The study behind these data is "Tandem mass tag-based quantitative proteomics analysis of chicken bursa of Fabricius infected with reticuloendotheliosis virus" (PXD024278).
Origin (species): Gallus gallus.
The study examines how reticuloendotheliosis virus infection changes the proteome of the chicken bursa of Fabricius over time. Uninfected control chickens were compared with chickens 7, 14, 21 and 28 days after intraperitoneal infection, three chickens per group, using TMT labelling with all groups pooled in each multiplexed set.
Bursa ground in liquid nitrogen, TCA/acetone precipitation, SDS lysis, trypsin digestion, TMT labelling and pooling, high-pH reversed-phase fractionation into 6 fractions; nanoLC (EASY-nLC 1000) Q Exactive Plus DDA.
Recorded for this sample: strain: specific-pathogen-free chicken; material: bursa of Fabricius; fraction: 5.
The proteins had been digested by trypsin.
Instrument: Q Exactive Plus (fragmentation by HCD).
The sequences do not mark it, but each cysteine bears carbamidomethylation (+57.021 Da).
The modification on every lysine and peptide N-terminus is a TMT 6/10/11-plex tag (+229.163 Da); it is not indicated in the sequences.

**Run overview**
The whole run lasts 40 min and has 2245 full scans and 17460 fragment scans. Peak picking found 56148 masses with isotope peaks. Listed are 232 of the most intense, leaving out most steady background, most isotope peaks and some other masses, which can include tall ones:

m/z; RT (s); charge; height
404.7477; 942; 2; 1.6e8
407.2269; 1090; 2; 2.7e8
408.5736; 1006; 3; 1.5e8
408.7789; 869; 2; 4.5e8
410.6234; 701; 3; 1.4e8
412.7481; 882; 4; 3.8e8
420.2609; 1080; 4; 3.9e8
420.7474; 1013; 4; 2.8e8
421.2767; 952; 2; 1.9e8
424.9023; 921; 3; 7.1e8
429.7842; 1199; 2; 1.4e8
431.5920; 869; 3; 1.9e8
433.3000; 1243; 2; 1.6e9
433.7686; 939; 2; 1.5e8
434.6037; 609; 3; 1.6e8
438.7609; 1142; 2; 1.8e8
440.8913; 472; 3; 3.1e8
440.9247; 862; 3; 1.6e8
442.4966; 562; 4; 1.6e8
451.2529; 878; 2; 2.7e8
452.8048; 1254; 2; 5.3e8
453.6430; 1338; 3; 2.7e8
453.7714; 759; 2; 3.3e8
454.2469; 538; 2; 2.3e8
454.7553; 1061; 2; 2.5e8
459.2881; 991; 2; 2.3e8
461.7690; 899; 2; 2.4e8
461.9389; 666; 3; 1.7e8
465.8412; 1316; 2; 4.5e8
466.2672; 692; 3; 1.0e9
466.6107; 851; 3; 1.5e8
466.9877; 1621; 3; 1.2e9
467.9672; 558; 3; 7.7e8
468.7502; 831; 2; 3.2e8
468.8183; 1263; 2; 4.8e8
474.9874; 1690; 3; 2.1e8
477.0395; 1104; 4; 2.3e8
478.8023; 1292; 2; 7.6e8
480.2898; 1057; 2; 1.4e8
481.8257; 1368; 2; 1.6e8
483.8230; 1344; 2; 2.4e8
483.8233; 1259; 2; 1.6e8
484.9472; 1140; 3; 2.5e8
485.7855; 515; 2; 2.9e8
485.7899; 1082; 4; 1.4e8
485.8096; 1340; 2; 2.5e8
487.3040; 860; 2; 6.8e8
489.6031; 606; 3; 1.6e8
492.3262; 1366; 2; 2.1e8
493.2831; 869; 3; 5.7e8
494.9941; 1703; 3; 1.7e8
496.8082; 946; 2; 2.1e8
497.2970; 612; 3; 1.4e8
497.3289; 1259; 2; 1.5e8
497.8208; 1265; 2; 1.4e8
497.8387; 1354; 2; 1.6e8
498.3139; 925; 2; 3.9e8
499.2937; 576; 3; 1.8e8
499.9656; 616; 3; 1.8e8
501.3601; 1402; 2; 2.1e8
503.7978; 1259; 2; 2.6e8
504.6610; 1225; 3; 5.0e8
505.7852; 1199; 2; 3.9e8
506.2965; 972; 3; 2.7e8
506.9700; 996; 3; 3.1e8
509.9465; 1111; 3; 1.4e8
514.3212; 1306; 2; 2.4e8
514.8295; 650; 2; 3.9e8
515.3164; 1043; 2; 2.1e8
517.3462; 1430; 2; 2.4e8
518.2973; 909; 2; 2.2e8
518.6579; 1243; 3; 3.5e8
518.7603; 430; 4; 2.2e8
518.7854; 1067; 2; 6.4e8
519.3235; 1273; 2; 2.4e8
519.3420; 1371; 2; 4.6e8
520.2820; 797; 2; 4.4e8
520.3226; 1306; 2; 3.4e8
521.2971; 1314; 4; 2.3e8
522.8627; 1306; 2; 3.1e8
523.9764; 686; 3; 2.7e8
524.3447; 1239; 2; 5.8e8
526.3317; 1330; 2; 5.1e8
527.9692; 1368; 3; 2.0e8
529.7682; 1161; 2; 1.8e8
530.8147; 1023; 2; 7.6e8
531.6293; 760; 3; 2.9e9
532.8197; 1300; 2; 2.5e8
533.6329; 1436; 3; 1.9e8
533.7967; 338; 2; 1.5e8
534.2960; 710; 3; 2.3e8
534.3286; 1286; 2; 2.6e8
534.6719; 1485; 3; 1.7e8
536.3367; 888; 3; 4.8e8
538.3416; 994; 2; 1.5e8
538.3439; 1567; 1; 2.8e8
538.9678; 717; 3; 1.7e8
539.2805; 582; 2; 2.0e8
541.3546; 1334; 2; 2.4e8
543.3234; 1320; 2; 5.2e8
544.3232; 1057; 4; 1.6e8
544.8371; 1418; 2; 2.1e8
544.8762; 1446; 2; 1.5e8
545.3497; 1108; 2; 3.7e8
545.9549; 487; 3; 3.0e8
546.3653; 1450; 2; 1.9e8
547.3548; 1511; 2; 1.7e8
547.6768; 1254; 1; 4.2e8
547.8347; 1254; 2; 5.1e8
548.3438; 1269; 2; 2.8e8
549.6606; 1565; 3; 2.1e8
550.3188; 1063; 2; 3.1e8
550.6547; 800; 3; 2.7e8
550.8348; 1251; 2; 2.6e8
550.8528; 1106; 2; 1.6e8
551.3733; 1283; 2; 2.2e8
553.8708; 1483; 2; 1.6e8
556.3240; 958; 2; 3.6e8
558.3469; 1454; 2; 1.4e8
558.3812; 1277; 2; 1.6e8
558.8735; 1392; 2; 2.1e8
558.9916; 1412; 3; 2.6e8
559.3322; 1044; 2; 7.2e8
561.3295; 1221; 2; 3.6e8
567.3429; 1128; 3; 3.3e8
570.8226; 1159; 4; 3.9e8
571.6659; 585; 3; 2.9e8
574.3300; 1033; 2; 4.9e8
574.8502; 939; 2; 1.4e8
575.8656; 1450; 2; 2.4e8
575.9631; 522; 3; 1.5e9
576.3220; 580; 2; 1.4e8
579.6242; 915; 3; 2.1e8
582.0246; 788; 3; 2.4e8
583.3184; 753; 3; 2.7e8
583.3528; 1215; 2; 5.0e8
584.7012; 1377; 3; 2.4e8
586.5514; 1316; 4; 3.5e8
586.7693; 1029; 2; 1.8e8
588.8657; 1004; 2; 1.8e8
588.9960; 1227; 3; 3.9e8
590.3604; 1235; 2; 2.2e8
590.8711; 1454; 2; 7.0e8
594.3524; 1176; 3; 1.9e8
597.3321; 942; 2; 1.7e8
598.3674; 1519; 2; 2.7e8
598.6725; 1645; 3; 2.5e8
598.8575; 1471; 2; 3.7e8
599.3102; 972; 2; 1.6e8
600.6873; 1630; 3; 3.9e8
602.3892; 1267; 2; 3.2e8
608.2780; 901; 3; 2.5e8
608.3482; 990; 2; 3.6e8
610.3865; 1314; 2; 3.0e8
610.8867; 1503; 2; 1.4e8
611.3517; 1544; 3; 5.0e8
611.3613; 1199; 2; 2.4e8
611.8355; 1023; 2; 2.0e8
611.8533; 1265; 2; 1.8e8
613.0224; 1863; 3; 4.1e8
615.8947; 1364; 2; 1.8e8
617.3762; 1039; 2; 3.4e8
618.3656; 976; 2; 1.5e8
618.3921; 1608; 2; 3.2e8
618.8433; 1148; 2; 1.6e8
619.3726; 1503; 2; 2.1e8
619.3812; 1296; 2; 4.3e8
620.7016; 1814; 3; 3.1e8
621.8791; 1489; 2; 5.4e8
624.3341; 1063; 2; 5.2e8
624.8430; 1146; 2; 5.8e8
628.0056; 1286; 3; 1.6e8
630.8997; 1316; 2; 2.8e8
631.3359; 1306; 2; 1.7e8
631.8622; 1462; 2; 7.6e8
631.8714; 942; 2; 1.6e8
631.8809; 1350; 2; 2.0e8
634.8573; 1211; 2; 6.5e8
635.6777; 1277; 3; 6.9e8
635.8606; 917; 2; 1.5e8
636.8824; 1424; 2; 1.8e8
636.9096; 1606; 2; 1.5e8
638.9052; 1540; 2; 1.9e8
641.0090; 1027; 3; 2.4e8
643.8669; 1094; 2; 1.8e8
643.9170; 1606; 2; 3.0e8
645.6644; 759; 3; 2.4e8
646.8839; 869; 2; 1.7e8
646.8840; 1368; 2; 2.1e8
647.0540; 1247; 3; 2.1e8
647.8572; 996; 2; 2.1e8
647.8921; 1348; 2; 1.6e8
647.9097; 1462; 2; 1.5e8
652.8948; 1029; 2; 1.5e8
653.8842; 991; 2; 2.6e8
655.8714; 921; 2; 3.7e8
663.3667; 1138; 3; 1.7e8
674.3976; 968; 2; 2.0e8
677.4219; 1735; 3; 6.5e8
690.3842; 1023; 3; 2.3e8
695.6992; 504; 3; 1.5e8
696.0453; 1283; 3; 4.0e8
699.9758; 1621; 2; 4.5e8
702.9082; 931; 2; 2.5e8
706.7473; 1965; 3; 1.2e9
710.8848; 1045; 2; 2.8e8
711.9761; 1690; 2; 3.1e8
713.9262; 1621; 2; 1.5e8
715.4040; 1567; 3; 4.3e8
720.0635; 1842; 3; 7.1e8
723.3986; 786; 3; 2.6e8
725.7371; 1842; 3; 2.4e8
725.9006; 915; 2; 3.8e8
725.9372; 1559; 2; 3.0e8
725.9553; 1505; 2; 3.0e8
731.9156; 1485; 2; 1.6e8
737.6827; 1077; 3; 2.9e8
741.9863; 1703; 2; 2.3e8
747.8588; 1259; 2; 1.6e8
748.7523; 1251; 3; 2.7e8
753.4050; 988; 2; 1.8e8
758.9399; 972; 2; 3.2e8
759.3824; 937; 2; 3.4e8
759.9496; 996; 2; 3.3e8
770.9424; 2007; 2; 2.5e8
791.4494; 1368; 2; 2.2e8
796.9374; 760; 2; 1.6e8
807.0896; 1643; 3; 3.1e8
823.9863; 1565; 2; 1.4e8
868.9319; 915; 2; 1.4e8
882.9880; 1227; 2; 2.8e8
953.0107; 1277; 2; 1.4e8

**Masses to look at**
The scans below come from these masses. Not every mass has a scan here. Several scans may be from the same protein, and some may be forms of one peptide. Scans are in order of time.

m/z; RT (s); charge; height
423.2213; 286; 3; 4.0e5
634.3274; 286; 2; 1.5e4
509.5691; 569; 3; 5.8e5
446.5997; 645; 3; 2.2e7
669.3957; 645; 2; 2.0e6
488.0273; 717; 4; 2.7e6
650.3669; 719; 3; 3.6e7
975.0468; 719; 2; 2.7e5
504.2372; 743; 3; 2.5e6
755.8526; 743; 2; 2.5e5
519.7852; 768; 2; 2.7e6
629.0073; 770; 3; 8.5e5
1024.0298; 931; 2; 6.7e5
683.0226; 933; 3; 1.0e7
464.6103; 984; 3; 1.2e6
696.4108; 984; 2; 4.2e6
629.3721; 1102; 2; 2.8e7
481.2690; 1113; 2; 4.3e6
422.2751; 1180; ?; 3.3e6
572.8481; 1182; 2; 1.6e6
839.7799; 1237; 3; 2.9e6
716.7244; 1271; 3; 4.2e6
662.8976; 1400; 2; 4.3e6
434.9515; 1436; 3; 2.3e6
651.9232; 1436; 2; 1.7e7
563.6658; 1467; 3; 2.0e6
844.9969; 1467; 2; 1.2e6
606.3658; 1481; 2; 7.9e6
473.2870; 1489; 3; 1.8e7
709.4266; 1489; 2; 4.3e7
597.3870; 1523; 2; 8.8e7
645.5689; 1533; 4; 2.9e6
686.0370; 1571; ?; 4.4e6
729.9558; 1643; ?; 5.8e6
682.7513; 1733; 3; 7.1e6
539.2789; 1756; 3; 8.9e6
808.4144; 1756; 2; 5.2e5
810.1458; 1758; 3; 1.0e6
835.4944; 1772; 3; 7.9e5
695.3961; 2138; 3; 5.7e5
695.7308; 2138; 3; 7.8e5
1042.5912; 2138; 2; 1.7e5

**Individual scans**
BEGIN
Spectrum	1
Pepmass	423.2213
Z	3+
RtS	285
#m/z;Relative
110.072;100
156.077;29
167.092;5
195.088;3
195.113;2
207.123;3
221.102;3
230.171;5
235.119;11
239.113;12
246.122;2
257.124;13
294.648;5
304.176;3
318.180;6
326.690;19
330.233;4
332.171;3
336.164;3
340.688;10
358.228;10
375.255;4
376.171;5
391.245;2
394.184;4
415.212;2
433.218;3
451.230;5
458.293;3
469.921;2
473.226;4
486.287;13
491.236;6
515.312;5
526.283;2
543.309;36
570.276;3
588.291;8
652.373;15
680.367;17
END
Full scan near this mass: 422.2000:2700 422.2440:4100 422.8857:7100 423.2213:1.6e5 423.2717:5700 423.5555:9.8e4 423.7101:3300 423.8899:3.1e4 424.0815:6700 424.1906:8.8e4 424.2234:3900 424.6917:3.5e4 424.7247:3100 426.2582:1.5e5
Peak identities:
* 156.077 = y1 +H
* 257.124 = y2 +T
* 394.184 = y3 +H
* 491.236 = y4 +P
* 246.122 = y4 2+
* 588.291 = y5 +P
* 294.648 = y5 2+
* 358.228 = b1 +Q
* 486.287 = b2 +Q
* 543.309 = b3 +G
* 680.367 = b4 +H
* 340.688 = b4 2+
* 239.113 = y2-H2O
* 376.171 = y3-H2O
* 473.226 = y4-H2O
* 570.276 = y5-H2O
* 526.283 = b3-NH3
* 332.171 = b4-NH3 2+
* 330.233 = a1
* 458.293 = a2
* 515.312 = a3
* 652.373 = a4
* 167.092 = GH-CO internal
* 195.088 = GH internal
* 195.113 = PP internal
* 207.123 = HP-CO internal
* 235.119 = HP internal
* 336.164 = PHT internal
* 433.218 = PPHT internal
* 110.072 = Imm-H
* 230.171 = intact tag
Assignment: QQGHPPHTH
Assignment confidence: 99%

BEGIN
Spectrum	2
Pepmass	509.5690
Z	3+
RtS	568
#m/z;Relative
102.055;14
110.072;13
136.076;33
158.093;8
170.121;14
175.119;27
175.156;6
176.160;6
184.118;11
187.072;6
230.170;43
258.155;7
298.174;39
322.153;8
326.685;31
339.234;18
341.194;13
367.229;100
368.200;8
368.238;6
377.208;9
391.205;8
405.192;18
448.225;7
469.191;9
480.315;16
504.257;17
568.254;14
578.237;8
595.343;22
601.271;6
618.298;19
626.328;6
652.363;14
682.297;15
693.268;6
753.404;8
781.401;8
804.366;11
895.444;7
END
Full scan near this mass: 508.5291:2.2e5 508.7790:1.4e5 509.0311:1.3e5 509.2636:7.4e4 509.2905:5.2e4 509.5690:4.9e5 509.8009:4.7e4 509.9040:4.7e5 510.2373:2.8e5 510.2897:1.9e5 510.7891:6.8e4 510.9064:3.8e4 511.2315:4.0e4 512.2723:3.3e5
Peak identities:
* 175.119 = y1 +R
* 322.153 = y2 +M(ox)
* 469.191 = y3 +M(ox)
* 367.229 = b1 +H
* 184.118 = b1 2+
* 480.315 = b2 +L
* 595.343 = b3 +D
* 298.174 = b3 2+
* 652.363 = b4 +G
* 326.685 = b4 2+
* 781.401 = b5 +E
* 391.205 = b5 2+
* 895.444 = b6 +N
* 448.225 = b6 2+
* 158.093 = y1-NH3
* 258.155 = y2-CH4SO
* 405.192 = y3-CH4SO
* 568.254 = y4-CH4SO
* 682.297 = y5-CH4SO
* 339.234 = a1
* 187.072 = GE internal
* 102.055 = Imm-E
* 110.072 = Imm-H
* 136.076 = Imm-Y
* 230.170 = intact tag
Assignment: HLDGENYM(ox)M(ox)R
Assignment confidence: 99%

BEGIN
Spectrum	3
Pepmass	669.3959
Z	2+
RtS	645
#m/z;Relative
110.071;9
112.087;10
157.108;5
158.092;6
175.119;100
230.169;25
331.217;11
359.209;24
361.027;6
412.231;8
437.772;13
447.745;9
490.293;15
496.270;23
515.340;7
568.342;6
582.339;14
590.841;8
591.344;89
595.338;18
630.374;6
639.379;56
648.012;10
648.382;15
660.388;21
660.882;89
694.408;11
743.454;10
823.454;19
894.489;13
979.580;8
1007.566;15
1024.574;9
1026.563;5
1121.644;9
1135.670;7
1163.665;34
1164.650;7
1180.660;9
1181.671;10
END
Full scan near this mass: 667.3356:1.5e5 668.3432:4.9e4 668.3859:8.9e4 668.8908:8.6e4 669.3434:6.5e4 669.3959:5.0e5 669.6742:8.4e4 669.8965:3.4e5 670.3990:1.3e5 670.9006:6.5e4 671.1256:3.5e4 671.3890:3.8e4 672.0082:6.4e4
Peak identities:
* 175.119 = y1 +R
* 331.217 = y2 +R
* 515.340 = y4 +AL
* 743.454 = y6 +VE
* 979.580 = y8 +HV
* 490.293 = y8 2+
* 359.209 = b1 +E
* 496.270 = b2 +H
* 595.338 = b3 +V
* 694.408 = b4 +V
* 823.454 = b5 +E
* 412.231 = b5 2+
* 894.489 = b6 +A
* 447.745 = b6 2+
* 1007.566 = b7 +L
* 1163.665 = b8 +R
* 582.339 = b8 2+
* 157.108 = y1-H2O
* 158.092 = y1-NH3
* 1135.670 = a8
* 660.388 = p-H2O 2+
* 660.882 = p-NH3 2+
* 110.071 = Imm-H
* 112.087 = Imm-R-NH3
* 230.169 = intact tag
Assignment: EHVVEALRR
Assignment confidence: 99%

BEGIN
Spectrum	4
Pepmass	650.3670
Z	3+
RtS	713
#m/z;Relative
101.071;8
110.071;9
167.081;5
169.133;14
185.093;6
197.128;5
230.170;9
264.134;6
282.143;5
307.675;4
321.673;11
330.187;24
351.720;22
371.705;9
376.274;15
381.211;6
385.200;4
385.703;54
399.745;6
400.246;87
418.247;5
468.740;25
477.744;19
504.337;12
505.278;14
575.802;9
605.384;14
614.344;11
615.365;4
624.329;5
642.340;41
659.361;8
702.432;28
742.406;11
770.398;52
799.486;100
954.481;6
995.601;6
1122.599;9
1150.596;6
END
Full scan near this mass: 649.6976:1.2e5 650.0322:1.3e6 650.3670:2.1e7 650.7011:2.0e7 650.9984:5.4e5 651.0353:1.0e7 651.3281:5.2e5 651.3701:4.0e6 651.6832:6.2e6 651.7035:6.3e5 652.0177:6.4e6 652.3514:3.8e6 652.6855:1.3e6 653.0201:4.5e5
Peak identities:
* 376.274 = y1 +K
* 504.337 = y2 +Q
* 605.384 = y3 +T
* 702.432 = y4 +P
* 351.720 = y4 2+
* 799.486 = y5 +P
* 400.246 = y5 2+
* 995.601 = y7 +PV
* 418.247 = b2 +ST
* 505.278 = b3 +S
* 642.340 = b4 +H
* 321.673 = b4 2+
* 770.398 = b5 +Q
* 385.703 = b5 2+
* 954.481 = b7 +PS
* 477.744 = b7 2+
* 1150.596 = b9 +PV
* 575.802 = b9 2+
* 624.329 = b10 2+ +P
* 468.740 = b7-H2O 2+
* 614.344 = a4
* 742.406 = a5
* 1122.599 = a9
* 167.081 = PS-H2O internal
* 169.133 = PV-CO internal
* 185.093 = PS internal
* 197.128 = PV internal
* 264.134 = PSP-H2O internal
* 282.143 = PSP internal
* 381.211 = PSPV internal
* 101.071 = Imm-Q
* 110.071 = Imm-H
* 230.170 = intact tag
Assignment: STSHQPSPVPPTQK
Assignment confidence: 99%

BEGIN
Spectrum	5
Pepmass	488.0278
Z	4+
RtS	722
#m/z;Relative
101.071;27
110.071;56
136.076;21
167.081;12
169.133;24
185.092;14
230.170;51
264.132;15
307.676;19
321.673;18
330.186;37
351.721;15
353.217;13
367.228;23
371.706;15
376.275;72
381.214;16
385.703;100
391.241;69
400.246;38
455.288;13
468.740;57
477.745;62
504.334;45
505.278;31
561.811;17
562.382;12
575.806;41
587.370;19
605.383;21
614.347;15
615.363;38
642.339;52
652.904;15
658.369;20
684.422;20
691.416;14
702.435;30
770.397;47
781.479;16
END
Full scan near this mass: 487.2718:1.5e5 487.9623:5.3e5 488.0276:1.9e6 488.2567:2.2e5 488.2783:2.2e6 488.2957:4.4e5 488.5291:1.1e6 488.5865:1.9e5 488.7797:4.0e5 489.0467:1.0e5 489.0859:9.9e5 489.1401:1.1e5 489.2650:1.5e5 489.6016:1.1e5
Same neutral mass as scan 4, in a different charge state and at about the same time. The peaks in common include that scan's b7 2+, b9 2+, y1, y2, y3, y4, y4 2+ and y5 2+.
Peak identities:
* 376.275 = y1 +K
* 504.334 = y2 +Q
* 605.383 = y3 +T
* 702.435 = y4 +P
* 351.721 = y4 2+
* 400.246 = y5 2+ +P
* 505.278 = b3 +STS
* 642.339 = b4 +H
* 321.673 = b4 2+
* 770.397 = b5 +Q
* 385.703 = b5 2+
* 477.745 = b7 2+ +PS
* 575.806 = b9 2+ +PV
* 587.370 = y3-H2O
* 684.422 = y4-H2O
* 781.479 = y5-H2O
* 391.241 = y5-H2O 2+
* 468.740 = b7-H2O 2+
* 614.347 = a4
* 167.081 = PS-H2O internal
* 185.092 = PS internal
* 381.214 = PSPV internal
* 101.071 = Imm-Q
* 110.071 = Imm-H
* 230.170 = intact tag
Assignment: STSHQPSPVPPTQK
Assignment confidence: 99%

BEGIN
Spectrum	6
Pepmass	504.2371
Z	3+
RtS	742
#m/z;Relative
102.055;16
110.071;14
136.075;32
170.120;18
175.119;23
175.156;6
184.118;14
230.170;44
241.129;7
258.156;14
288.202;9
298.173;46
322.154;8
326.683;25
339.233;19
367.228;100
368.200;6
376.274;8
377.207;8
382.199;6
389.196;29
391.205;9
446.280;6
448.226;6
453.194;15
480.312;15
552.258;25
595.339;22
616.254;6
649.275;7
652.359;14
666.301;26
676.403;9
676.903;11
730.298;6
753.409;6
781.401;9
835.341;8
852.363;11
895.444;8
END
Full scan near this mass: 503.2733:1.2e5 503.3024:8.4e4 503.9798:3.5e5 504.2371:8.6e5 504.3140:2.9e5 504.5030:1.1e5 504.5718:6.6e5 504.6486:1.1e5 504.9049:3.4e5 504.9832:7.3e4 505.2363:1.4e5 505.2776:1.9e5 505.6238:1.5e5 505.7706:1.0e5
Compared with scan 2, the neutral mass is about 16.00 Da lighter. Shared peaks include that scan's b4, b4 2+, b5, b5 2+, b6, b6 2+, y1 and y2. Moved by the same mass: that scan's y3 to 453.194.
Peak identities:
* 175.119 = y1 +R
* 322.154 = y2 +M(ox)
* 453.194 = y3 +M
* 616.254 = y4 +Y
* 730.298 = y5 +N
* 367.228 = b1 +H
* 184.118 = b1 2+
* 480.312 = b2 +L
* 595.339 = b3 +D
* 298.173 = b3 2+
* 652.359 = b4 +G
* 326.683 = b4 2+
* 781.401 = b5 +E
* 391.205 = b5 2+
* 895.444 = b6 +N
* 448.226 = b6 2+
* 258.156 = y2-CH4SO
* 389.196 = y3-CH4SO
* 552.258 = y4-CH4SO
* 666.301 = y5-CH4SO
* 852.363 = y7-CH4SO
* 382.199 = b5-H2O 2+
* 339.233 = a1
* 753.409 = a5
* 102.055 = Imm-E
* 110.071 = Imm-H
* 136.075 = Imm-Y
* 230.170 = intact tag
Assignment: HLDGENYMM(ox)R
Assignment confidence: 90%
Runners-up: HLDGENYM(ox)MR 10%

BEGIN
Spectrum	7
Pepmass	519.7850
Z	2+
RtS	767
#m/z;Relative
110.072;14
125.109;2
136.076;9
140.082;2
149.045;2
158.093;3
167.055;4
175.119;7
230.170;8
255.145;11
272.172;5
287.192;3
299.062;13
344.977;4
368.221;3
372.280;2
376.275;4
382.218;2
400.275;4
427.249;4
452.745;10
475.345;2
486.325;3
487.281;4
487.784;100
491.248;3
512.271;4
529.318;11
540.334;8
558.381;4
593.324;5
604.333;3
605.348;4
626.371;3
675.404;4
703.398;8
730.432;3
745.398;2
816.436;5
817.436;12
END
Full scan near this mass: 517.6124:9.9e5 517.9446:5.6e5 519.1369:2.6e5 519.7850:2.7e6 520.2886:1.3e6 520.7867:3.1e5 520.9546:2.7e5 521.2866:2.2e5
Peak identities:
* 175.119 = y1 +R
* 272.172 = y2 +P
* 287.192 = b1 +G
* 491.248 = b3 +GM(ox)
* 604.333 = b4 +L
* 158.093 = y1-NH3
* 255.145 = y2-NH3
* 427.249 = b3-CH4SO
* 540.334 = b4-CH4SO
* 703.398 = b5-CH4SO
* 487.784 = p-CH4SO 2+
* 136.076 = Imm-Y
* 230.170 = intact tag
Assignment: GGM(ox)LYPR
Assignment confidence: 90%

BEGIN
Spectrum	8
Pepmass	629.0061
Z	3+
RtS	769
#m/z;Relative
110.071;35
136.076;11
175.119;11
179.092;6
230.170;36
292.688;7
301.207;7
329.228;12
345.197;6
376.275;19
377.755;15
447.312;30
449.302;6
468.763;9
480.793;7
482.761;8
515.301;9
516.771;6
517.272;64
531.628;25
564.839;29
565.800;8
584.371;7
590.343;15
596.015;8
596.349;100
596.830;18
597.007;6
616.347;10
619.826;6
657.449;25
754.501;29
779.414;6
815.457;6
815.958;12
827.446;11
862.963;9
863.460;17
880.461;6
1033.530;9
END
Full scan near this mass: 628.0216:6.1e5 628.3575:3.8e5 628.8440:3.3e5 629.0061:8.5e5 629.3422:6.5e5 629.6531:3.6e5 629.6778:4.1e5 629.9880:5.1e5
Peak identities: none
Assignment: unknown

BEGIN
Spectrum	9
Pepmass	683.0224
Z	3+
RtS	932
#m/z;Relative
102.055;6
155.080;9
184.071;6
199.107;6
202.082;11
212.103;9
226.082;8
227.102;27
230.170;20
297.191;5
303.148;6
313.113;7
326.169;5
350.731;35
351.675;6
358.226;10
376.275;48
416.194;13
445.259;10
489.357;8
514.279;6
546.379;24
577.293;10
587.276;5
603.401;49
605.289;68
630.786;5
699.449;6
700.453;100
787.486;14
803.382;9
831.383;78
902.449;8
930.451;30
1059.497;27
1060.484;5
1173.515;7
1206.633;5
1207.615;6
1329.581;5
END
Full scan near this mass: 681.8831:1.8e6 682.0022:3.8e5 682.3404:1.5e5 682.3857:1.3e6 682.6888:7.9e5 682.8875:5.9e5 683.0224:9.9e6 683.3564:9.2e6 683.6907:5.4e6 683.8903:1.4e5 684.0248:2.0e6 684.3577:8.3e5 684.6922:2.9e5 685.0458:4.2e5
Peak identities:
* 376.275 = y1 +K
* 489.357 = y2 +I
* 546.379 = y3 +G
* 603.401 = y4 +G
* 700.453 = y5 +P
* 350.731 = y5 2+
* 787.486 = y6 +S
* 358.226 = b1 +Q
* 445.259 = b2 +S
* 605.289 = b3 +C
* 831.383 = b5 +PE
* 930.451 = b6 +V
* 1059.497 = b7 +E
* 587.276 = b3-H2O
* 1329.581 = b10-H2O
* 577.293 = a3
* 155.080 = PG internal
* 184.071 = NS-H2O internal
* 199.107 = PE-CO internal
* 202.082 = NS internal
* 212.103 = PGG internal
* 227.102 = PE internal
* 326.169 = PEV internal
* 102.055 = Imm-E
* 230.170 = intact tag
Assignment: QSCPEVENSSPGGIK
Assignment confidence: 99%

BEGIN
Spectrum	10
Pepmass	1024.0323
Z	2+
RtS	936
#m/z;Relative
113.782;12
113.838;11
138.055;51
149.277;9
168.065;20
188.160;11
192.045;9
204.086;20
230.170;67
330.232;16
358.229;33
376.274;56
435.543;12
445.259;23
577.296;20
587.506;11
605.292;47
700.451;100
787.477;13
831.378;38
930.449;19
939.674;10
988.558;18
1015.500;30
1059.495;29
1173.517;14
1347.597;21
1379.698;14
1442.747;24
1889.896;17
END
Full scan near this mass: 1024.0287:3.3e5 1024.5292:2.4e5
Same neutral mass as scan 9, in a different charge state and at about the same time. Recurring here: that scan's b2, b3, b5, b6, b7, y1, y5 and y6.
Peak identities:
* 376.274 = y1 +K
* 700.451 = y5
* 787.477 = y6 +S
* 988.558 = y8 +NS
* 1442.747 = y12
* 358.229 = b1 +Q
* 445.259 = b2 +S
* 605.292 = b3 +C
* 831.378 = b5 +PE
* 930.449 = b6 +V
* 1059.495 = b7 +E
* 1173.517 = b8 +N
* 1347.597 = b10 +SS
* 330.232 = a1
* 577.296 = a3
* 1015.500 = p-NH3 2+
* 230.170 = intact tag
Assignment: QSCPEVENSSPGGIK
Assignment confidence: 99%

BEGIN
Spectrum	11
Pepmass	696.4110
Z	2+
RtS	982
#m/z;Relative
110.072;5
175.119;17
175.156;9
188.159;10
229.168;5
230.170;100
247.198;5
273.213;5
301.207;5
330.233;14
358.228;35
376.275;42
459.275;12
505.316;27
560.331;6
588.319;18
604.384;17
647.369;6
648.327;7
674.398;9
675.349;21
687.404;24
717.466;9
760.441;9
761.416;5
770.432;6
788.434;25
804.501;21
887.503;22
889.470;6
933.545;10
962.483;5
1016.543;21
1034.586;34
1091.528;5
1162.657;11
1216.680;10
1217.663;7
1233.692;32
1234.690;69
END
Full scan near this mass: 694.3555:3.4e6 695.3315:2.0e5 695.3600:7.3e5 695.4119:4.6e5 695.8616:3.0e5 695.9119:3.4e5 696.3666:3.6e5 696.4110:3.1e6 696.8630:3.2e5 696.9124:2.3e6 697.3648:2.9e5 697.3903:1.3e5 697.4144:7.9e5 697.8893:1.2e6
Peak identities:
* 376.275 = y1 +K
* 505.316 = y2 +E
* 604.384 = y3 +V
* 717.466 = y4 +L
* 804.501 = y5 +S
* 933.545 = y6 +E
* 1034.586 = y7 +T
* 358.228 = b1 +Q
* 459.275 = b2 +T
* 588.319 = b3 +E
* 675.349 = b4 +S
* 788.434 = b5 +L
* 887.503 = b6 +V
* 1016.543 = b7 +E
* 330.233 = a1
* 760.441 = a5
* 687.404 = p-H2O 2+
* 230.170 = intact tag
Assignment: QTESLVEK
Assignment confidence: 99%

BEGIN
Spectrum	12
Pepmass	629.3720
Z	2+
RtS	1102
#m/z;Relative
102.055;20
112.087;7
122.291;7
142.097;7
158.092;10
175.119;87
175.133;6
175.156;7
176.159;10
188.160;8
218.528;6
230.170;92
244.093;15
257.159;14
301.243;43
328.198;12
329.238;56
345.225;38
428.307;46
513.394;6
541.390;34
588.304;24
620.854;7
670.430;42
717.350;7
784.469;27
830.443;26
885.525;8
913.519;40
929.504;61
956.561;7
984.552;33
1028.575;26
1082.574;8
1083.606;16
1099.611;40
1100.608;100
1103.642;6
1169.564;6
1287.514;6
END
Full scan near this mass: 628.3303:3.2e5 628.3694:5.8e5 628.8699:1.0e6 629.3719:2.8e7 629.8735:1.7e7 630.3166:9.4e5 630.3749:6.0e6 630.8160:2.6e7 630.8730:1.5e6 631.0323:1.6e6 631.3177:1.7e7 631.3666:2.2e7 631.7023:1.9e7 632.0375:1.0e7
Peak identities:
* 175.119 = y1 +R
* 345.225 = y3 +AV
* 588.304 = y5 +NE
* 717.350 = y6 +E
* 830.443 = y7 +L
* 929.504 = y8 +V
* 329.238 = b1 +V
* 428.307 = b2 +V
* 541.390 = b3 +L
* 670.430 = b4 +E
* 784.469 = b5 +N
* 913.519 = b6 +E
* 984.552 = b7 +A
* 1083.606 = b8 +V
* 158.092 = y1-NH3
* 257.159 = y2-NH3
* 328.198 = y3-NH3
* 301.243 = a1
* 513.394 = a3
* 885.525 = a6
* 956.561 = a7
* 620.854 = p-NH3 2+
* 244.093 = EN internal
* 102.055 = Imm-E
* 112.087 = Imm-R-NH3
* 230.170 = intact tag
Assignment: VVLENEAVR
Assignment confidence: 99%

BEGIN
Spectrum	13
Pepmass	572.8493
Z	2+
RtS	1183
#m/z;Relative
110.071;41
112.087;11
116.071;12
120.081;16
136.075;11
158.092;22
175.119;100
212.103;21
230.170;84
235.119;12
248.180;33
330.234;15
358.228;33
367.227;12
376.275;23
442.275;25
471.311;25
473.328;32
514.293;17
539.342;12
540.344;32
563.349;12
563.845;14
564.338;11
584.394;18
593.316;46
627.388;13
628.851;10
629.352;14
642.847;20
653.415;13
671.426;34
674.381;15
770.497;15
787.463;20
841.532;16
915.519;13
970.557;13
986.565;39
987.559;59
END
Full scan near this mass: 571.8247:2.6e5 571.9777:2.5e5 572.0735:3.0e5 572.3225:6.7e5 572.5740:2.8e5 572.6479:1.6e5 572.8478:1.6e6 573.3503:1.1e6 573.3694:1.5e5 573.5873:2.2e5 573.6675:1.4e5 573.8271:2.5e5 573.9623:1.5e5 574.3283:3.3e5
Peak identities:
* 175.119 = y1 +R
* 674.381 = y6
* 787.463 = y7 +L
* 358.228 = b1 +Q
* 471.311 = b2 +L
* 584.394 = b3 +L
* 671.426 = b4 +S
* 770.497 = b5 +V
* 841.532 = b6 +A
* 158.092 = y1-NH3
* 653.415 = b4-H2O
* 330.234 = a1
* 563.845 = p-H2O 2+
* 564.338 = p-NH3 2+
* 112.087 = Imm-R-NH3
* 230.170 = intact tag
Assignment: QLLSVAER
Assignment confidence: 99%

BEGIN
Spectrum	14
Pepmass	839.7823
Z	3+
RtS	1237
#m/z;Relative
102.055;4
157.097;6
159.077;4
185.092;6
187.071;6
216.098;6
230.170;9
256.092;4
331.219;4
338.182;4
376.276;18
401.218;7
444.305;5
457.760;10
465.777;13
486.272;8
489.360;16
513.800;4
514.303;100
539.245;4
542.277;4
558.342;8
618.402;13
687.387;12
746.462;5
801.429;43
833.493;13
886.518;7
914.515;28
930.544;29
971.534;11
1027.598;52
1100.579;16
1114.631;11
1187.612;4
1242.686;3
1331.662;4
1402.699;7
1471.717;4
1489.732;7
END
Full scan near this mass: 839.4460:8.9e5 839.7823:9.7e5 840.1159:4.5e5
Peak identities:
* 376.276 = y1 +K
* 489.360 = y2 +L
* 618.402 = y3 +E
* 746.462 = y4 +Q
* 833.493 = y5 +S
* 930.544 = y6 +P
* 465.777 = y6 2+
* 1027.598 = y7 +P
* 514.303 = y7 2+
* 1114.631 = y8 +S
* 1242.686 = y10 +GA
* 331.219 = b1 +T
* 444.305 = b2 +L
* 558.342 = b3 +N
* 687.387 = b4 +E
* 801.429 = b5 +N
* 914.515 = b6 +I
* 971.534 = b7 +G
* 1100.579 = b8 +E
* 1187.612 = b9 +S
* 1331.662 = b11 +SG
* 1402.699 = b12 +A
* 1489.732 = b13 +S
* 1471.717 = b13-H2O
* 886.518 = a6
* 157.097 = SP-CO internal
* 159.077 = AS internal
* 185.092 = SP internal
* 187.071 = GE internal
* 216.098 = SQ internal
* 539.245 = PPSQE internal
* 102.055 = Imm-E
* 230.170 = intact tag
Assignment: TLNENIGESSGASPPSQELK via the M+1 peak
Assignment confidence: 99%

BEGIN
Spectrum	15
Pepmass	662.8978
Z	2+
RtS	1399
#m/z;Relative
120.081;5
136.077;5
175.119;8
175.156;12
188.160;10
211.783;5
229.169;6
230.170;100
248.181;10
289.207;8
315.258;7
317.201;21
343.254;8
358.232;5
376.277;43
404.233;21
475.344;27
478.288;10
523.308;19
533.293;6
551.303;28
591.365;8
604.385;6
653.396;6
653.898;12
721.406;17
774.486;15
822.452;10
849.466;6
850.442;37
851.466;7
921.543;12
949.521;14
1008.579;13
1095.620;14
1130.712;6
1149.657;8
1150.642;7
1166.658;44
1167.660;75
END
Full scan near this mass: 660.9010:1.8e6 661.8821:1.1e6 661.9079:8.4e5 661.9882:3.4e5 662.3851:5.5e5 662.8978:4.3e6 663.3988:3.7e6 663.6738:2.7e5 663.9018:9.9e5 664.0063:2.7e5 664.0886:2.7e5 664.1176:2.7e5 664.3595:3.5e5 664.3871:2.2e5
Peak identities:
* 376.277 = y1 +K
* 475.344 = y2 +V
* 604.385 = y3 +E
* 774.486 = y5 +LG
* 921.543 = y6 +F
* 1008.579 = y7 +S
* 317.201 = b1 +S
* 404.233 = b2 +S
* 551.303 = b3 +F
* 721.406 = b5 +LG
* 850.442 = b6 +E
* 949.521 = b7 +V
* 533.293 = b3-H2O
* 289.207 = a1
* 523.308 = a3
* 822.452 = a6
* 653.898 = p-H2O 2+
* 120.081 = Imm-F
* 230.170 = intact tag
Assignment: SSFLGEVK
Assignment confidence: 99%

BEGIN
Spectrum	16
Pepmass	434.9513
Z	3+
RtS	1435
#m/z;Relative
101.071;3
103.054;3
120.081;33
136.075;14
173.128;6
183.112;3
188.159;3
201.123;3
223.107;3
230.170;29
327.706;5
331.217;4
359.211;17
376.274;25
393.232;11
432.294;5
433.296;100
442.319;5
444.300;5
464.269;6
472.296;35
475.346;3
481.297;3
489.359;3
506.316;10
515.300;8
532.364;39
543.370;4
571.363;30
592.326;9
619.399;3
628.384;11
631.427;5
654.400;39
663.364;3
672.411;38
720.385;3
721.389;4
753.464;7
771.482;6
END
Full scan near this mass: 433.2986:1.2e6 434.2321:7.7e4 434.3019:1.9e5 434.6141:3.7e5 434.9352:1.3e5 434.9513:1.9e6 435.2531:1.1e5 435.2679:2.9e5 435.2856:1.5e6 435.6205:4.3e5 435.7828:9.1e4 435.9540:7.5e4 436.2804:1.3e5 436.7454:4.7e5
Peak identities:
* 376.274 = y1 +K
* 433.296 = y2 +G
* 532.364 = y3 +V
* 631.427 = y4 +V
* 359.211 = b1 +E
* 472.296 = b2 +L
* 571.363 = b3 +V
* 672.411 = b4 +T
* 771.482 = b5 +V
* 654.400 = b4-H2O
* 753.464 = b5-H2O
* 331.217 = a1
* 444.300 = a2
* 543.370 = a3
* 173.128 = VT-CO internal
* 183.112 = VT-H2O internal
* 201.123 = VT internal
* 230.170 = intact tag
Assignment: ELVTVVGK
Assignment confidence: 99%

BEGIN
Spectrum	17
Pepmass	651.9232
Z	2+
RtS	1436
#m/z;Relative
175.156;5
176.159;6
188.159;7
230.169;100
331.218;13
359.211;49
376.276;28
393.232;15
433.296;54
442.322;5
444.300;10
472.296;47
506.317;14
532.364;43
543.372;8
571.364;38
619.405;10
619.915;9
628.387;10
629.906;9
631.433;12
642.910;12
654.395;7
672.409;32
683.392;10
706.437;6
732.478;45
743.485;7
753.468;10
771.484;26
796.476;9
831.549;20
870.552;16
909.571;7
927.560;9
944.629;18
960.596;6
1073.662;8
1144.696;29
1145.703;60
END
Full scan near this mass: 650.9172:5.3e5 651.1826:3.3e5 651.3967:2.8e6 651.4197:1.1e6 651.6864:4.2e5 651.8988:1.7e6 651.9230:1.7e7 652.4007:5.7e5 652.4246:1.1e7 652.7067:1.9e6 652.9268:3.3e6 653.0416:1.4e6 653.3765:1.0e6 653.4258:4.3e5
The same neutral mass as scan 16, in a different charge state and at about the same time. The peaks in common include scan 16's b2, b3, b4, b5, y1, y2, y3 and y4.
Peak identities:
* 376.276 = y1 +K
* 433.296 = y2 +G
* 532.364 = y3 +V
* 631.433 = y4 +V
* 732.478 = y5 +T
* 831.549 = y6 +V
* 944.629 = y7 +L
* 359.211 = b1 +E
* 472.296 = b2 +L
* 571.364 = b3 +V
* 672.409 = b4 +T
* 771.484 = b5 +V
* 870.552 = b6 +V
* 927.560 = b7 +G
* 654.395 = b4-H2O
* 753.468 = b5-H2O
* 909.571 = b7-H2O
* 331.218 = a1
* 444.300 = a2
* 543.372 = a3
* 743.485 = a5
* 642.910 = p-H2O 2+
* 230.169 = intact tag
Assignment: ELVTVVGK
Assignment confidence: 99%

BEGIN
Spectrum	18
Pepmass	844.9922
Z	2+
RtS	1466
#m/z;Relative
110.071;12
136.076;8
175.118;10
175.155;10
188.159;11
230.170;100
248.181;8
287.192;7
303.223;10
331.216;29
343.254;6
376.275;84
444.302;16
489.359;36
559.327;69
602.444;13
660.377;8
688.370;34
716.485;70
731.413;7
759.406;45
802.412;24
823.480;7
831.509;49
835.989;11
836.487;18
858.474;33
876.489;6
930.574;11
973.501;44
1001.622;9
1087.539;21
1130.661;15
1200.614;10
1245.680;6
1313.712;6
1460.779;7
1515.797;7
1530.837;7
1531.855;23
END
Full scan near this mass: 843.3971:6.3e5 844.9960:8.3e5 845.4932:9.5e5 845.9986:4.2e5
Peak identities:
* 376.275 = y1 +K
* 489.359 = y2 +I
* 602.444 = y3 +I
* 716.485 = y4 +N
* 831.509 = y5 +N(deam)
* 930.574 = y6 +V
* 1001.622 = y7 +A
* 1130.661 = y8 +E
* 1245.680 = y9 +D
* 331.216 = b1 +T
* 444.302 = b2 +L
* 559.327 = b3 +D
* 688.370 = b4 +E
* 759.406 = b5 +A
* 858.474 = b6 +V
* 973.501 = b7 +N(deam)
* 1087.539 = b8 +N
* 1313.712 = b10 +II
* 303.223 = a1
* 660.377 = a4
* 731.413 = a5
* 835.989 = p-H2O 2+
* 836.487 = p-NH3 2+
* 230.170 = intact tag
Assignment: TLDEAVN(deam)NIIK
Assignment confidence: 99%

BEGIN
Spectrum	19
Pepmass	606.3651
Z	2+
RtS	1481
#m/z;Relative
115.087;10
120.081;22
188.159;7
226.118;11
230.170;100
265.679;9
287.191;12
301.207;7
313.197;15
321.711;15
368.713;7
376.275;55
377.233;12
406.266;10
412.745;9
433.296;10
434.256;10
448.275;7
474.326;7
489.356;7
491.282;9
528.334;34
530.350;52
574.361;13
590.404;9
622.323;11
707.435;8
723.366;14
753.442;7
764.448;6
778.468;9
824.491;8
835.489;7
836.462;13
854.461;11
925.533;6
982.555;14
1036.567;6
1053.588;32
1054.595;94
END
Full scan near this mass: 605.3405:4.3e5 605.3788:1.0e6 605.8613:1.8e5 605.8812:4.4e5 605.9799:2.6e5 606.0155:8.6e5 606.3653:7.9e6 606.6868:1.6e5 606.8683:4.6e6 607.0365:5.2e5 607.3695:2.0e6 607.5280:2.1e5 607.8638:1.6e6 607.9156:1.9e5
Peak identities:
* 376.275 = y1 +K
* 489.356 = y2 +L
* 590.404 = y3 +T
* 778.468 = y5 +GM
* 925.533 = y6 +F
* 287.191 = b1 +G
* 434.256 = b2 +F
* 491.282 = b3 +G
* 622.323 = b4 +M
* 723.366 = b5 +T
* 836.462 = b6 +L
* 406.266 = a2
* 120.081 = Imm-F
* 230.170 = intact tag
Assignment: GFGMTLK
Assignment confidence: 99%

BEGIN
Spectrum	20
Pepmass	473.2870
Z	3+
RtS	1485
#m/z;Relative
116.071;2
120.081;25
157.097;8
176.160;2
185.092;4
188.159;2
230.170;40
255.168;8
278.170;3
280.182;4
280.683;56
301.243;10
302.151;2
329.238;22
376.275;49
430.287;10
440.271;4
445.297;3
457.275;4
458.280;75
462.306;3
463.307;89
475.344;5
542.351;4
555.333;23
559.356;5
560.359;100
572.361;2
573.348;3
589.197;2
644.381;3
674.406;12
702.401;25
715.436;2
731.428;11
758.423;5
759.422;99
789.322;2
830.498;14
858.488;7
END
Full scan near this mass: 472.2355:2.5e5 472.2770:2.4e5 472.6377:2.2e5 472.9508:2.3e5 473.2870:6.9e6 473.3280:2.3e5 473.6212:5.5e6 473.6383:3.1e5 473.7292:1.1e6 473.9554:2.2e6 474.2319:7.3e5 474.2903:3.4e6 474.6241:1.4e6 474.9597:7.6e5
Peak identities:
* 376.275 = y1 +K
* 463.307 = y2 +S
* 560.359 = y3 +P
* 280.683 = y3 2+
* 329.238 = b1 +V
* 458.280 = b2 +E
* 555.333 = b3 +P
* 702.401 = b4 +F
* 759.422 = b5 +G
* 858.488 = b6 +V
* 445.297 = y2-H2O
* 542.351 = y3-H2O
* 440.271 = b2-H2O
* 301.243 = a1
* 430.287 = a2
* 674.406 = a4
* 731.428 = a5
* 830.498 = a6
* 157.097 = GV internal
* 185.092 = PS internal
* 302.151 = PFG internal
* 120.081 = Imm-F
* 230.170 = intact tag
Assignment: VEPFGVPSK
Assignment confidence: 99%

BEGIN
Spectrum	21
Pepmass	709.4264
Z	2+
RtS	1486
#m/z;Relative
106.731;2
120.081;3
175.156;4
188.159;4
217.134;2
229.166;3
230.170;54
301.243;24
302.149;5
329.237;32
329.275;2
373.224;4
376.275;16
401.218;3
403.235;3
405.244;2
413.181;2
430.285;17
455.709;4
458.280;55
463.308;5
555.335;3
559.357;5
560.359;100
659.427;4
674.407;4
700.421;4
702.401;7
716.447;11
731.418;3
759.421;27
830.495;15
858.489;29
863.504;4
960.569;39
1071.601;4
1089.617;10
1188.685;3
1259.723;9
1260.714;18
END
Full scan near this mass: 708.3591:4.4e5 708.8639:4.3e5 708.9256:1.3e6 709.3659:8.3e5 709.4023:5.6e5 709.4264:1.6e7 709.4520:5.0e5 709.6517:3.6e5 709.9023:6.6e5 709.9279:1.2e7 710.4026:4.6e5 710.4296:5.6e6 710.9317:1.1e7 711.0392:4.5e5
The same neutral mass as scan 20, at another charge and at about the same time. Recurring here: that scan's b2, b3, b4, b5, b6, y1, y2 and y3.
Peak identities:
* 376.275 = y1 +K
* 463.308 = y2 +S
* 560.359 = y3 +P
* 659.427 = y4 +V
* 716.447 = y5 +G
* 960.569 = y7 +PF
* 1089.617 = y8 +E
* 329.237 = b1 +V
* 458.280 = b2 +E
* 555.335 = b3 +P
* 702.401 = b4 +F
* 759.421 = b5 +G
* 858.489 = b6 +V
* 1071.601 = y8-H2O
* 301.243 = a1
* 430.285 = a2
* 674.407 = a4
* 830.495 = a6
* 700.421 = p-H2O 2+
* 302.149 = PFG internal
* 401.218 = PFGV internal
* 120.081 = Imm-F
* 230.170 = intact tag
Assignment: VEPFGVPSK
Assignment confidence: 99%

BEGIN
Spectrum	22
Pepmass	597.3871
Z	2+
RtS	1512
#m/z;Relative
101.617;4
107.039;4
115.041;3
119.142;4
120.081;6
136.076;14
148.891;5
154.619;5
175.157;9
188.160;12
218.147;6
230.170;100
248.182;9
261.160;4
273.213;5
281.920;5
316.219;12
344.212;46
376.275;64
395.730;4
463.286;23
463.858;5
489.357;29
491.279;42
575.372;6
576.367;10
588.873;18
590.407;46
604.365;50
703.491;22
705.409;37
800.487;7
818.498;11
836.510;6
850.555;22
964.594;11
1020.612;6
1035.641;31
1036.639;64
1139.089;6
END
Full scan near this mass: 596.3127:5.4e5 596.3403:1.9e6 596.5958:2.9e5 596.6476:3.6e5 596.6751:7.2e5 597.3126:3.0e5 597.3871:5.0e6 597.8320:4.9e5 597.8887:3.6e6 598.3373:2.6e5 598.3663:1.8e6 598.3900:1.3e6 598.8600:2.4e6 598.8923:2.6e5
Peak identities:
* 376.275 = y1 +K
* 489.357 = y2 +L
* 590.407 = y3 +T
* 703.491 = y4 +L
* 491.279 = b3 +GFG
* 604.365 = b4 +L
* 705.409 = b5 +T
* 818.498 = b6 +L
* 800.487 = b6-H2O
* 463.286 = a3
* 576.367 = a4
* 588.873 = p-NH3 2+
* 120.081 = Imm-F
* 230.170 = intact tag
Assignment: GFGLTLK
Assignment confidence: 65%
Runners-up: GGFLTLK 25%

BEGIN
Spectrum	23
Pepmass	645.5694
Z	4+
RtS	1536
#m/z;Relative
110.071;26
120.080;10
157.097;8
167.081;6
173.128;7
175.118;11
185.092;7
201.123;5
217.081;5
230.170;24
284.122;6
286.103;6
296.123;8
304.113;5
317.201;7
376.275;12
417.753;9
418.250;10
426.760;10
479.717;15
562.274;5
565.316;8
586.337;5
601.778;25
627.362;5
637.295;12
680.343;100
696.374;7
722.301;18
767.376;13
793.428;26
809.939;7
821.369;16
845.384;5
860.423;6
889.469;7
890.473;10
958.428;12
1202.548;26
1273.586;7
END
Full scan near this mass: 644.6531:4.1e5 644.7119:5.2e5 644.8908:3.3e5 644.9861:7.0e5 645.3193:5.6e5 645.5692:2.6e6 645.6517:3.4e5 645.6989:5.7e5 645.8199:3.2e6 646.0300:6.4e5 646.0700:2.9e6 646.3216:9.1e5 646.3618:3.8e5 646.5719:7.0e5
Peak identities:
* 175.118 = y1 +R
* 562.274 = y4 +HYS
* 722.301 = y5 +C
* 821.369 = y6 +V
* 958.428 = y7 +H
* 479.717 = y7 2+
* 1202.548 = y9 +PF
* 601.778 = y9 2+
* 1273.586 = y10 +A
* 637.295 = y10 2+
* 845.384 = y14 2+
* 317.201 = b1 +S
* 418.250 = b2 +T
* 565.316 = b3 +F
* 680.343 = b4 +D
* 793.428 = b5 +L
* 890.473 = b6 +P
* 860.423 = p 3+
* 157.097 = PS-CO internal
* 167.081 = PS-H2O internal
* 173.128 = SI-CO internal
* 185.092 = PS internal
* 201.123 = SI internal
* 217.081 = SE internal
* 286.103 = SES-H2O internal
* 304.113 = SES internal
* 110.071 = Imm-H
* 120.080 = Imm-F
* 230.170 = intact tag
Assignment: STFDLPSESIAPFHVCHYSR
Assignment confidence: 99%

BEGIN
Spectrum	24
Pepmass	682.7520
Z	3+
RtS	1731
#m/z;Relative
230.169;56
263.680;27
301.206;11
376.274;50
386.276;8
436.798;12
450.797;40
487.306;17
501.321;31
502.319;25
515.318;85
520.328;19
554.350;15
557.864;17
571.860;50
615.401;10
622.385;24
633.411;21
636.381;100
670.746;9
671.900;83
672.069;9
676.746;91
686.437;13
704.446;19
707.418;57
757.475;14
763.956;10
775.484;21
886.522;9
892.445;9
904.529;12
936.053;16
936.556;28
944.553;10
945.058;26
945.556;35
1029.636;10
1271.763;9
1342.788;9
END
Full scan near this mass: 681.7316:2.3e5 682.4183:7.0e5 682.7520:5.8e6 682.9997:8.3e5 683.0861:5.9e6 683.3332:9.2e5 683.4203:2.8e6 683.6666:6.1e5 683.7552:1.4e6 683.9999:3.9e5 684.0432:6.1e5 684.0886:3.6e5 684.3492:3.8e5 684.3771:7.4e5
Peak identities: none
Assignment: none found

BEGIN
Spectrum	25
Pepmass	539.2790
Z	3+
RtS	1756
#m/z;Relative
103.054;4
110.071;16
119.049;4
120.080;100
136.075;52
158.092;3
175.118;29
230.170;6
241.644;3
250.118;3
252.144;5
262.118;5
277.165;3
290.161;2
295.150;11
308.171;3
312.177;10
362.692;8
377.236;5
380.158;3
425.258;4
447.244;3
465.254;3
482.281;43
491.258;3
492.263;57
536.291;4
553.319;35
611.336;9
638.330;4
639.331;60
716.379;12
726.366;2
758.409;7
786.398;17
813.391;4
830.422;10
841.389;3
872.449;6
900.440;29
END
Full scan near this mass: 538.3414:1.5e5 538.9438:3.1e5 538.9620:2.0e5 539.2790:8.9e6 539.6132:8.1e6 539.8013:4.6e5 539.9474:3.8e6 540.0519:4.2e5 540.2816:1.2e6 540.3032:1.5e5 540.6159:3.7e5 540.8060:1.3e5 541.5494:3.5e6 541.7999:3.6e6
Peak identities:
* 175.118 = y1 +R
* 312.177 = y2 +H
* 425.258 = y3 +I
* 482.281 = y4 +G
* 241.644 = y4 2+
* 553.319 = y5 +A
* 277.165 = y5 2+
* 716.379 = y6 +Y
* 830.422 = y7 +N
* 377.236 = b1 +F
* 492.263 = b2 +D
* 639.331 = b3 +F
* 786.398 = b4 +F
* 900.440 = b5 +N
* 158.092 = y1-NH3
* 295.150 = y2-NH3
* 465.254 = y4-NH3
* 536.291 = y5-NH3
* 813.391 = y7-NH3
* 611.336 = a3
* 872.449 = a5
* 262.118 = FN internal
* 308.171 = GIH internal
* 110.071 = Imm-H
* 120.080 = Imm-F
* 136.075 = Imm-Y
* 230.170 = intact tag
Assignment: FDFFNYAGIHR
Assignment confidence: 99%

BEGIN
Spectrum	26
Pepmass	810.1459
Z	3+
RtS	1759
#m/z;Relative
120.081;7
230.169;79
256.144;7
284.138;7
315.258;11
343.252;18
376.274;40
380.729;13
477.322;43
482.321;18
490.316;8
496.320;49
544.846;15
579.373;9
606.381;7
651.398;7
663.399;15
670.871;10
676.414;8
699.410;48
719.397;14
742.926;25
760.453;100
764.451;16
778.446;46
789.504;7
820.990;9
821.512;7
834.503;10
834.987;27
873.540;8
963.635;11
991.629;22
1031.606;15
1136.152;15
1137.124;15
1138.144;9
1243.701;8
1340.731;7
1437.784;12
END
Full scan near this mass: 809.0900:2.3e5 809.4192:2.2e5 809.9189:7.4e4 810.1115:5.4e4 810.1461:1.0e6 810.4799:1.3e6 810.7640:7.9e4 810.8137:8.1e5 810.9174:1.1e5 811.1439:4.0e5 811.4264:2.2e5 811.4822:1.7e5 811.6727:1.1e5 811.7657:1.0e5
Peak identities:
* 376.274 = y1 +K
* 477.322 = y2 +T
* 663.399 = y3 +W
* 760.453 = y4 +P
* 380.729 = y4 2+
* 873.540 = y5 +L
* 1031.606 = y7 +SA
* 1340.731 = y10 +PPD
* 670.871 = y10 2+
* 1437.784 = y11 +P
* 719.397 = y11 2+
* 343.252 = b1 +L
* 490.316 = b2 +F
* 991.629 = b5 +GSK
* 496.320 = b5 2+
* 544.846 = b6 2+ +P
* 699.410 = b9 2+ +PPD
* 742.926 = b10 2+ +S
* 778.446 = b11 2+ +A
* 834.987 = b12 2+ +L
* 315.258 = a1
* 963.635 = a5
* 256.144 = PW-CO internal
* 284.138 = PW internal
* 120.081 = Imm-F
* 230.169 = intact tag
Assignment: LFGSKPPPDSALPWTK
Assignment confidence: 99%

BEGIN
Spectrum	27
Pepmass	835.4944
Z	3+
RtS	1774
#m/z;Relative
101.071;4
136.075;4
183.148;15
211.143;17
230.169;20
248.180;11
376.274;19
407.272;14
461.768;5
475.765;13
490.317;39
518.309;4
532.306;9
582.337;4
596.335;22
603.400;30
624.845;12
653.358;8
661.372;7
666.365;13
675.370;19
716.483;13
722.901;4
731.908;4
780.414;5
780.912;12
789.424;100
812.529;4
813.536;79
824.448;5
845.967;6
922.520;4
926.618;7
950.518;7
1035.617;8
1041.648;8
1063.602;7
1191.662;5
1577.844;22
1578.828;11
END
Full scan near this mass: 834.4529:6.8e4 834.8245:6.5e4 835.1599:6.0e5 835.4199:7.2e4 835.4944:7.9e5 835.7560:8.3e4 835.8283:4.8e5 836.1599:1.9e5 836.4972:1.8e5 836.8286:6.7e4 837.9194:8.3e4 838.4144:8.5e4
Peak identities:
* 376.274 = y1 +K
* 490.317 = y2 +N
* 603.400 = y3 +I
* 716.483 = y4 +L
* 813.536 = y5 +P
* 407.272 = y5 2+
* 926.618 = y6 +I
* 1041.648 = y7 +D
* 950.518 = b6
* 475.765 = b6 2+
* 1063.602 = b7 +I
* 532.306 = b7 2+
* 1191.662 = b8 +Q
* 596.335 = b8 2+
* 624.845 = b9 2+ +G
* 675.370 = b10 2+ +T
* 731.908 = b11 2+ +L
* 1577.844 = b12 +D
* 789.424 = b12 2+
* 845.967 = b13 2+ +I
* 666.365 = b10-H2O 2+
* 722.901 = b11-H2O 2+
* 780.414 = b12-H2O 2+
* 780.912 = b12-NH3 2+
* 922.520 = a6
* 183.148 = IP-CO internal
* 211.143 = IP internal
* 101.071 = Imm-Q
* 136.075 = Imm-Y
* 230.169 = intact tag
Assignment: RVTNSYIQGTLDIPLINK via the M+1 peak
Assignment confidence: 99%

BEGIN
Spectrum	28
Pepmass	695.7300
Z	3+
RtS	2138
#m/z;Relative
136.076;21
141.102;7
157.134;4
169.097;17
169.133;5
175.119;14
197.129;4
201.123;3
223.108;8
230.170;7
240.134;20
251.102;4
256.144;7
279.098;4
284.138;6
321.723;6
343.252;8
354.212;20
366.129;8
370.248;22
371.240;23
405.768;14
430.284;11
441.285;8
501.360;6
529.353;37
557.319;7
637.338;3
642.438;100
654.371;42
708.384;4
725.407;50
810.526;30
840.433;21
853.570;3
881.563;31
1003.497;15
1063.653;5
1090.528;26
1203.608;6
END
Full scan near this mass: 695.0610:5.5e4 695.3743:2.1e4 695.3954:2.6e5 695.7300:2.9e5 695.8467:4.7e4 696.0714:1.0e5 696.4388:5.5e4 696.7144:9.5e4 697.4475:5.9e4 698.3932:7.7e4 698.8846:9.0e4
Peak identities:
* 175.119 = y1 +R
* 371.240 = y3 +PV
* 557.319 = y4 +W
* 654.371 = y5 +P
* 725.407 = y6 +A
* 840.433 = y7 +D
* 1003.497 = y8 +Y
* 1090.528 = y9 +S
* 1203.608 = y10 +L
* 343.252 = b1 +I
* 430.284 = b2 +S
* 529.353 = b3 +V
* 642.438 = b4 +L
* 810.526 = b6 +PA
* 881.563 = b7 +A
* 354.212 = y3-NH3
* 637.338 = y5-NH3
* 708.384 = y6-NH3
* 501.360 = a3
* 853.570 = a7
* 141.102 = PA-CO internal
* 169.097 = PA internal
* 169.133 = PV-CO internal
* 197.129 = PV internal
* 201.123 = LS internal
* 223.108 = SY-CO internal
* 240.134 = PAA internal
* 251.102 = SY internal
* 256.144 = PW-CO internal
* 279.098 = YD internal
* 284.138 = PW internal
* 366.129 = SYD internal
* 136.076 = Imm-Y
* 230.170 = intact tag
Assignment: ISVLPAALSYDAPWPVR via the M+1 peak
Assignment confidence: 99%

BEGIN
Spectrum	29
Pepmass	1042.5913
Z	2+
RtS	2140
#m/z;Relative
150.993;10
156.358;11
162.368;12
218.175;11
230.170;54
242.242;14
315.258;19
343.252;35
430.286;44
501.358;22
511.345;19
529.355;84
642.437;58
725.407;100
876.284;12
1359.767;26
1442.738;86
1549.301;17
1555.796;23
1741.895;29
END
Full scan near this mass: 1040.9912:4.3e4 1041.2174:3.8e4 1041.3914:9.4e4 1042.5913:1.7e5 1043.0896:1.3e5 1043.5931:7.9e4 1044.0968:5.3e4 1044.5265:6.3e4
Peak identities:
* 725.407 = y6
* 1442.738 = y13
* 343.252 = b1 +I
* 430.286 = b2 +S
* 529.355 = b3 +V
* 642.437 = b4 +L
* 1359.767 = b11
* 511.345 = b3-H2O
* 315.258 = a1
* 501.358 = a3
* 230.170 = intact tag
Assignment: ISVLPAALSYDAPWPVR
Assignment confidence: 90%

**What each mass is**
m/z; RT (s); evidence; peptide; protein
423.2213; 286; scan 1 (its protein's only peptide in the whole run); QQGHPPHTH; DMA (rests on one peptide)
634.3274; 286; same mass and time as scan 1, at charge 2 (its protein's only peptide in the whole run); QQGHPPHTH; DMA (rests on one peptide)
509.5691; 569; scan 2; HLDGENYM(ox)M(ox)R; NCAPD2
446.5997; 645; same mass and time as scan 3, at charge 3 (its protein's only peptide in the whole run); EHVVEALRR; RPL10 (rests on one peptide)
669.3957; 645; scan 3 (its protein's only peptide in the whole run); EHVVEALRR; RPL10 (rests on one peptide)
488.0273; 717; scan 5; STSHQPSPVPPTQK; EEF1D
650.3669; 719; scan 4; STSHQPSPVPPTQK; EEF1D
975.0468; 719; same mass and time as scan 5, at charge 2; STSHQPSPVPPTQK; EEF1D
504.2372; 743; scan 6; HLDGENYMM(ox)R (site uncertain); NCAPD2
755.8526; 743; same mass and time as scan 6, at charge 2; HLDGENYMM(ox)R (site uncertain); NCAPD2
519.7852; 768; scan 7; GGM(ox)LYPR; GUSB
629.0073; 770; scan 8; unlabelled; -
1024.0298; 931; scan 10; QSCPEVENSSPGGIK; ACSF2
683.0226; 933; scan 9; QSCPEVENSSPGGIK; ACSF2
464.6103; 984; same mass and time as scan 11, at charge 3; QTESLVEK; NCAPD2
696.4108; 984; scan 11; QTESLVEK; NCAPD2
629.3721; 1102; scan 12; VVLENEAVR; COPG2
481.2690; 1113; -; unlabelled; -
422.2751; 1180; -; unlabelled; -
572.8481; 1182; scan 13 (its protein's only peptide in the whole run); QLLSVAER; CDC23 (rests on one peptide)
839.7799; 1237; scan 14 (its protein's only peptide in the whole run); TLNENIGESSGASPPSQELK via the M+1 peak; VPS13A (rests on one peptide)
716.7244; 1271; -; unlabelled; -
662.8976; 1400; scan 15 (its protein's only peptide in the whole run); SSFLGEVK; VPS13A (rests on one peptide)
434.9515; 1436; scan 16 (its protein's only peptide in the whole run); ELVTVVGK; PSAP (rests on one peptide)
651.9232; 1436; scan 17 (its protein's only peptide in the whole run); ELVTVVGK; PSAP (rests on one peptide)
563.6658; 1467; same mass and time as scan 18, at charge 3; TLDEAVN(deam)NIIK; COPG2
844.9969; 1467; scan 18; TLDEAVN(deam)NIIK; COPG2
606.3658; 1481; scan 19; GFGMTLK; CMTR1
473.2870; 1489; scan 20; VEPFGVPSK; EEF1D
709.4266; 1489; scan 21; VEPFGVPSK; EEF1D
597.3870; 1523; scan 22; GFGLTLK (uncertain); CMTR1, if the peptide is right
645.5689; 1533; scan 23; STFDLPSESIAPFHVCHYSR; CMTR1
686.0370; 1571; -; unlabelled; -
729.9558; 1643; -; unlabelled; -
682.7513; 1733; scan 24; unlabelled; -
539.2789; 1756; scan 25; FDFFNYAGIHR; GUSB
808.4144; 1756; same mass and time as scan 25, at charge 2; FDFFNYAGIHR; GUSB
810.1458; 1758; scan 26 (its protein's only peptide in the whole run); LFGSKPPPDSALPWTK; STAT2 (rests on one peptide)
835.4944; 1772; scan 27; RVTNSYIQGTLDIPLINK via the M+1 peak; ACSF2
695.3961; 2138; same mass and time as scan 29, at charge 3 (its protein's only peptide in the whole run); ISVLPAALSYDAPWPVR; CPSF1 (rests on one peptide)
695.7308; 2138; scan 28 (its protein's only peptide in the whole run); ISVLPAALSYDAPWPVR via the M+1 peak; CPSF1 (rests on one peptide)
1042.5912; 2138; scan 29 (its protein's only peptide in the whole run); ISVLPAALSYDAPWPVR; CPSF1 (rests on one peptide)

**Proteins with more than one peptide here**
- Scans 2, 6 and 11: 2 peptides of Condensin complex subunit 1 (NCAPD2, A0A8V0ZNH5). These scans cover residues 324-333 and 1207-1214 of its 1411 residues.
- Scans 4, 5, 20 and 21: 2 peptides of Elongation factor 1-delta (EEF1D, A0A8V0Y744). These scans cover residues 573-595 of its 746 residues.
- Scans 7 and 25: 2 peptides of Beta-glucuronidase (GUSB, A0A1L1RSD2). These scans cover residues 35-41 and 216-226 of its 670 residues.
- Scans 9, 10 and 27: 2 peptides of Medium-chain acyl-CoA ligase ACSF2, mitochondrial (ACSF2, A0A8V1AJQ5). These scans cover residues 246-263 and 383-397 of its 802 residues.
- Scans 12 and 18: 2 peptides of Coatomer subunit gamma (COPG2, A0A8V0XLV1). These scans cover residues 460-468 and 776-786 of its 854 residues.
- Scans 14 and 15: 2 peptides of Vacuolar protein sorting 13 homolog A (VPS13A, A0A8V0YYF0). These scans cover residues 1361-1380 and 1775-1782 of its 3209 residues.
- Scans 19 and 23: 2 peptides of Cap-specific mRNA (nucleoside-2'-O-)-methyltransferase 1 (CMTR1, A0A8V0ZDM0). These scans cover residues 293-299 and 775-794 of its 831 residues. Scan 22 may belong here too.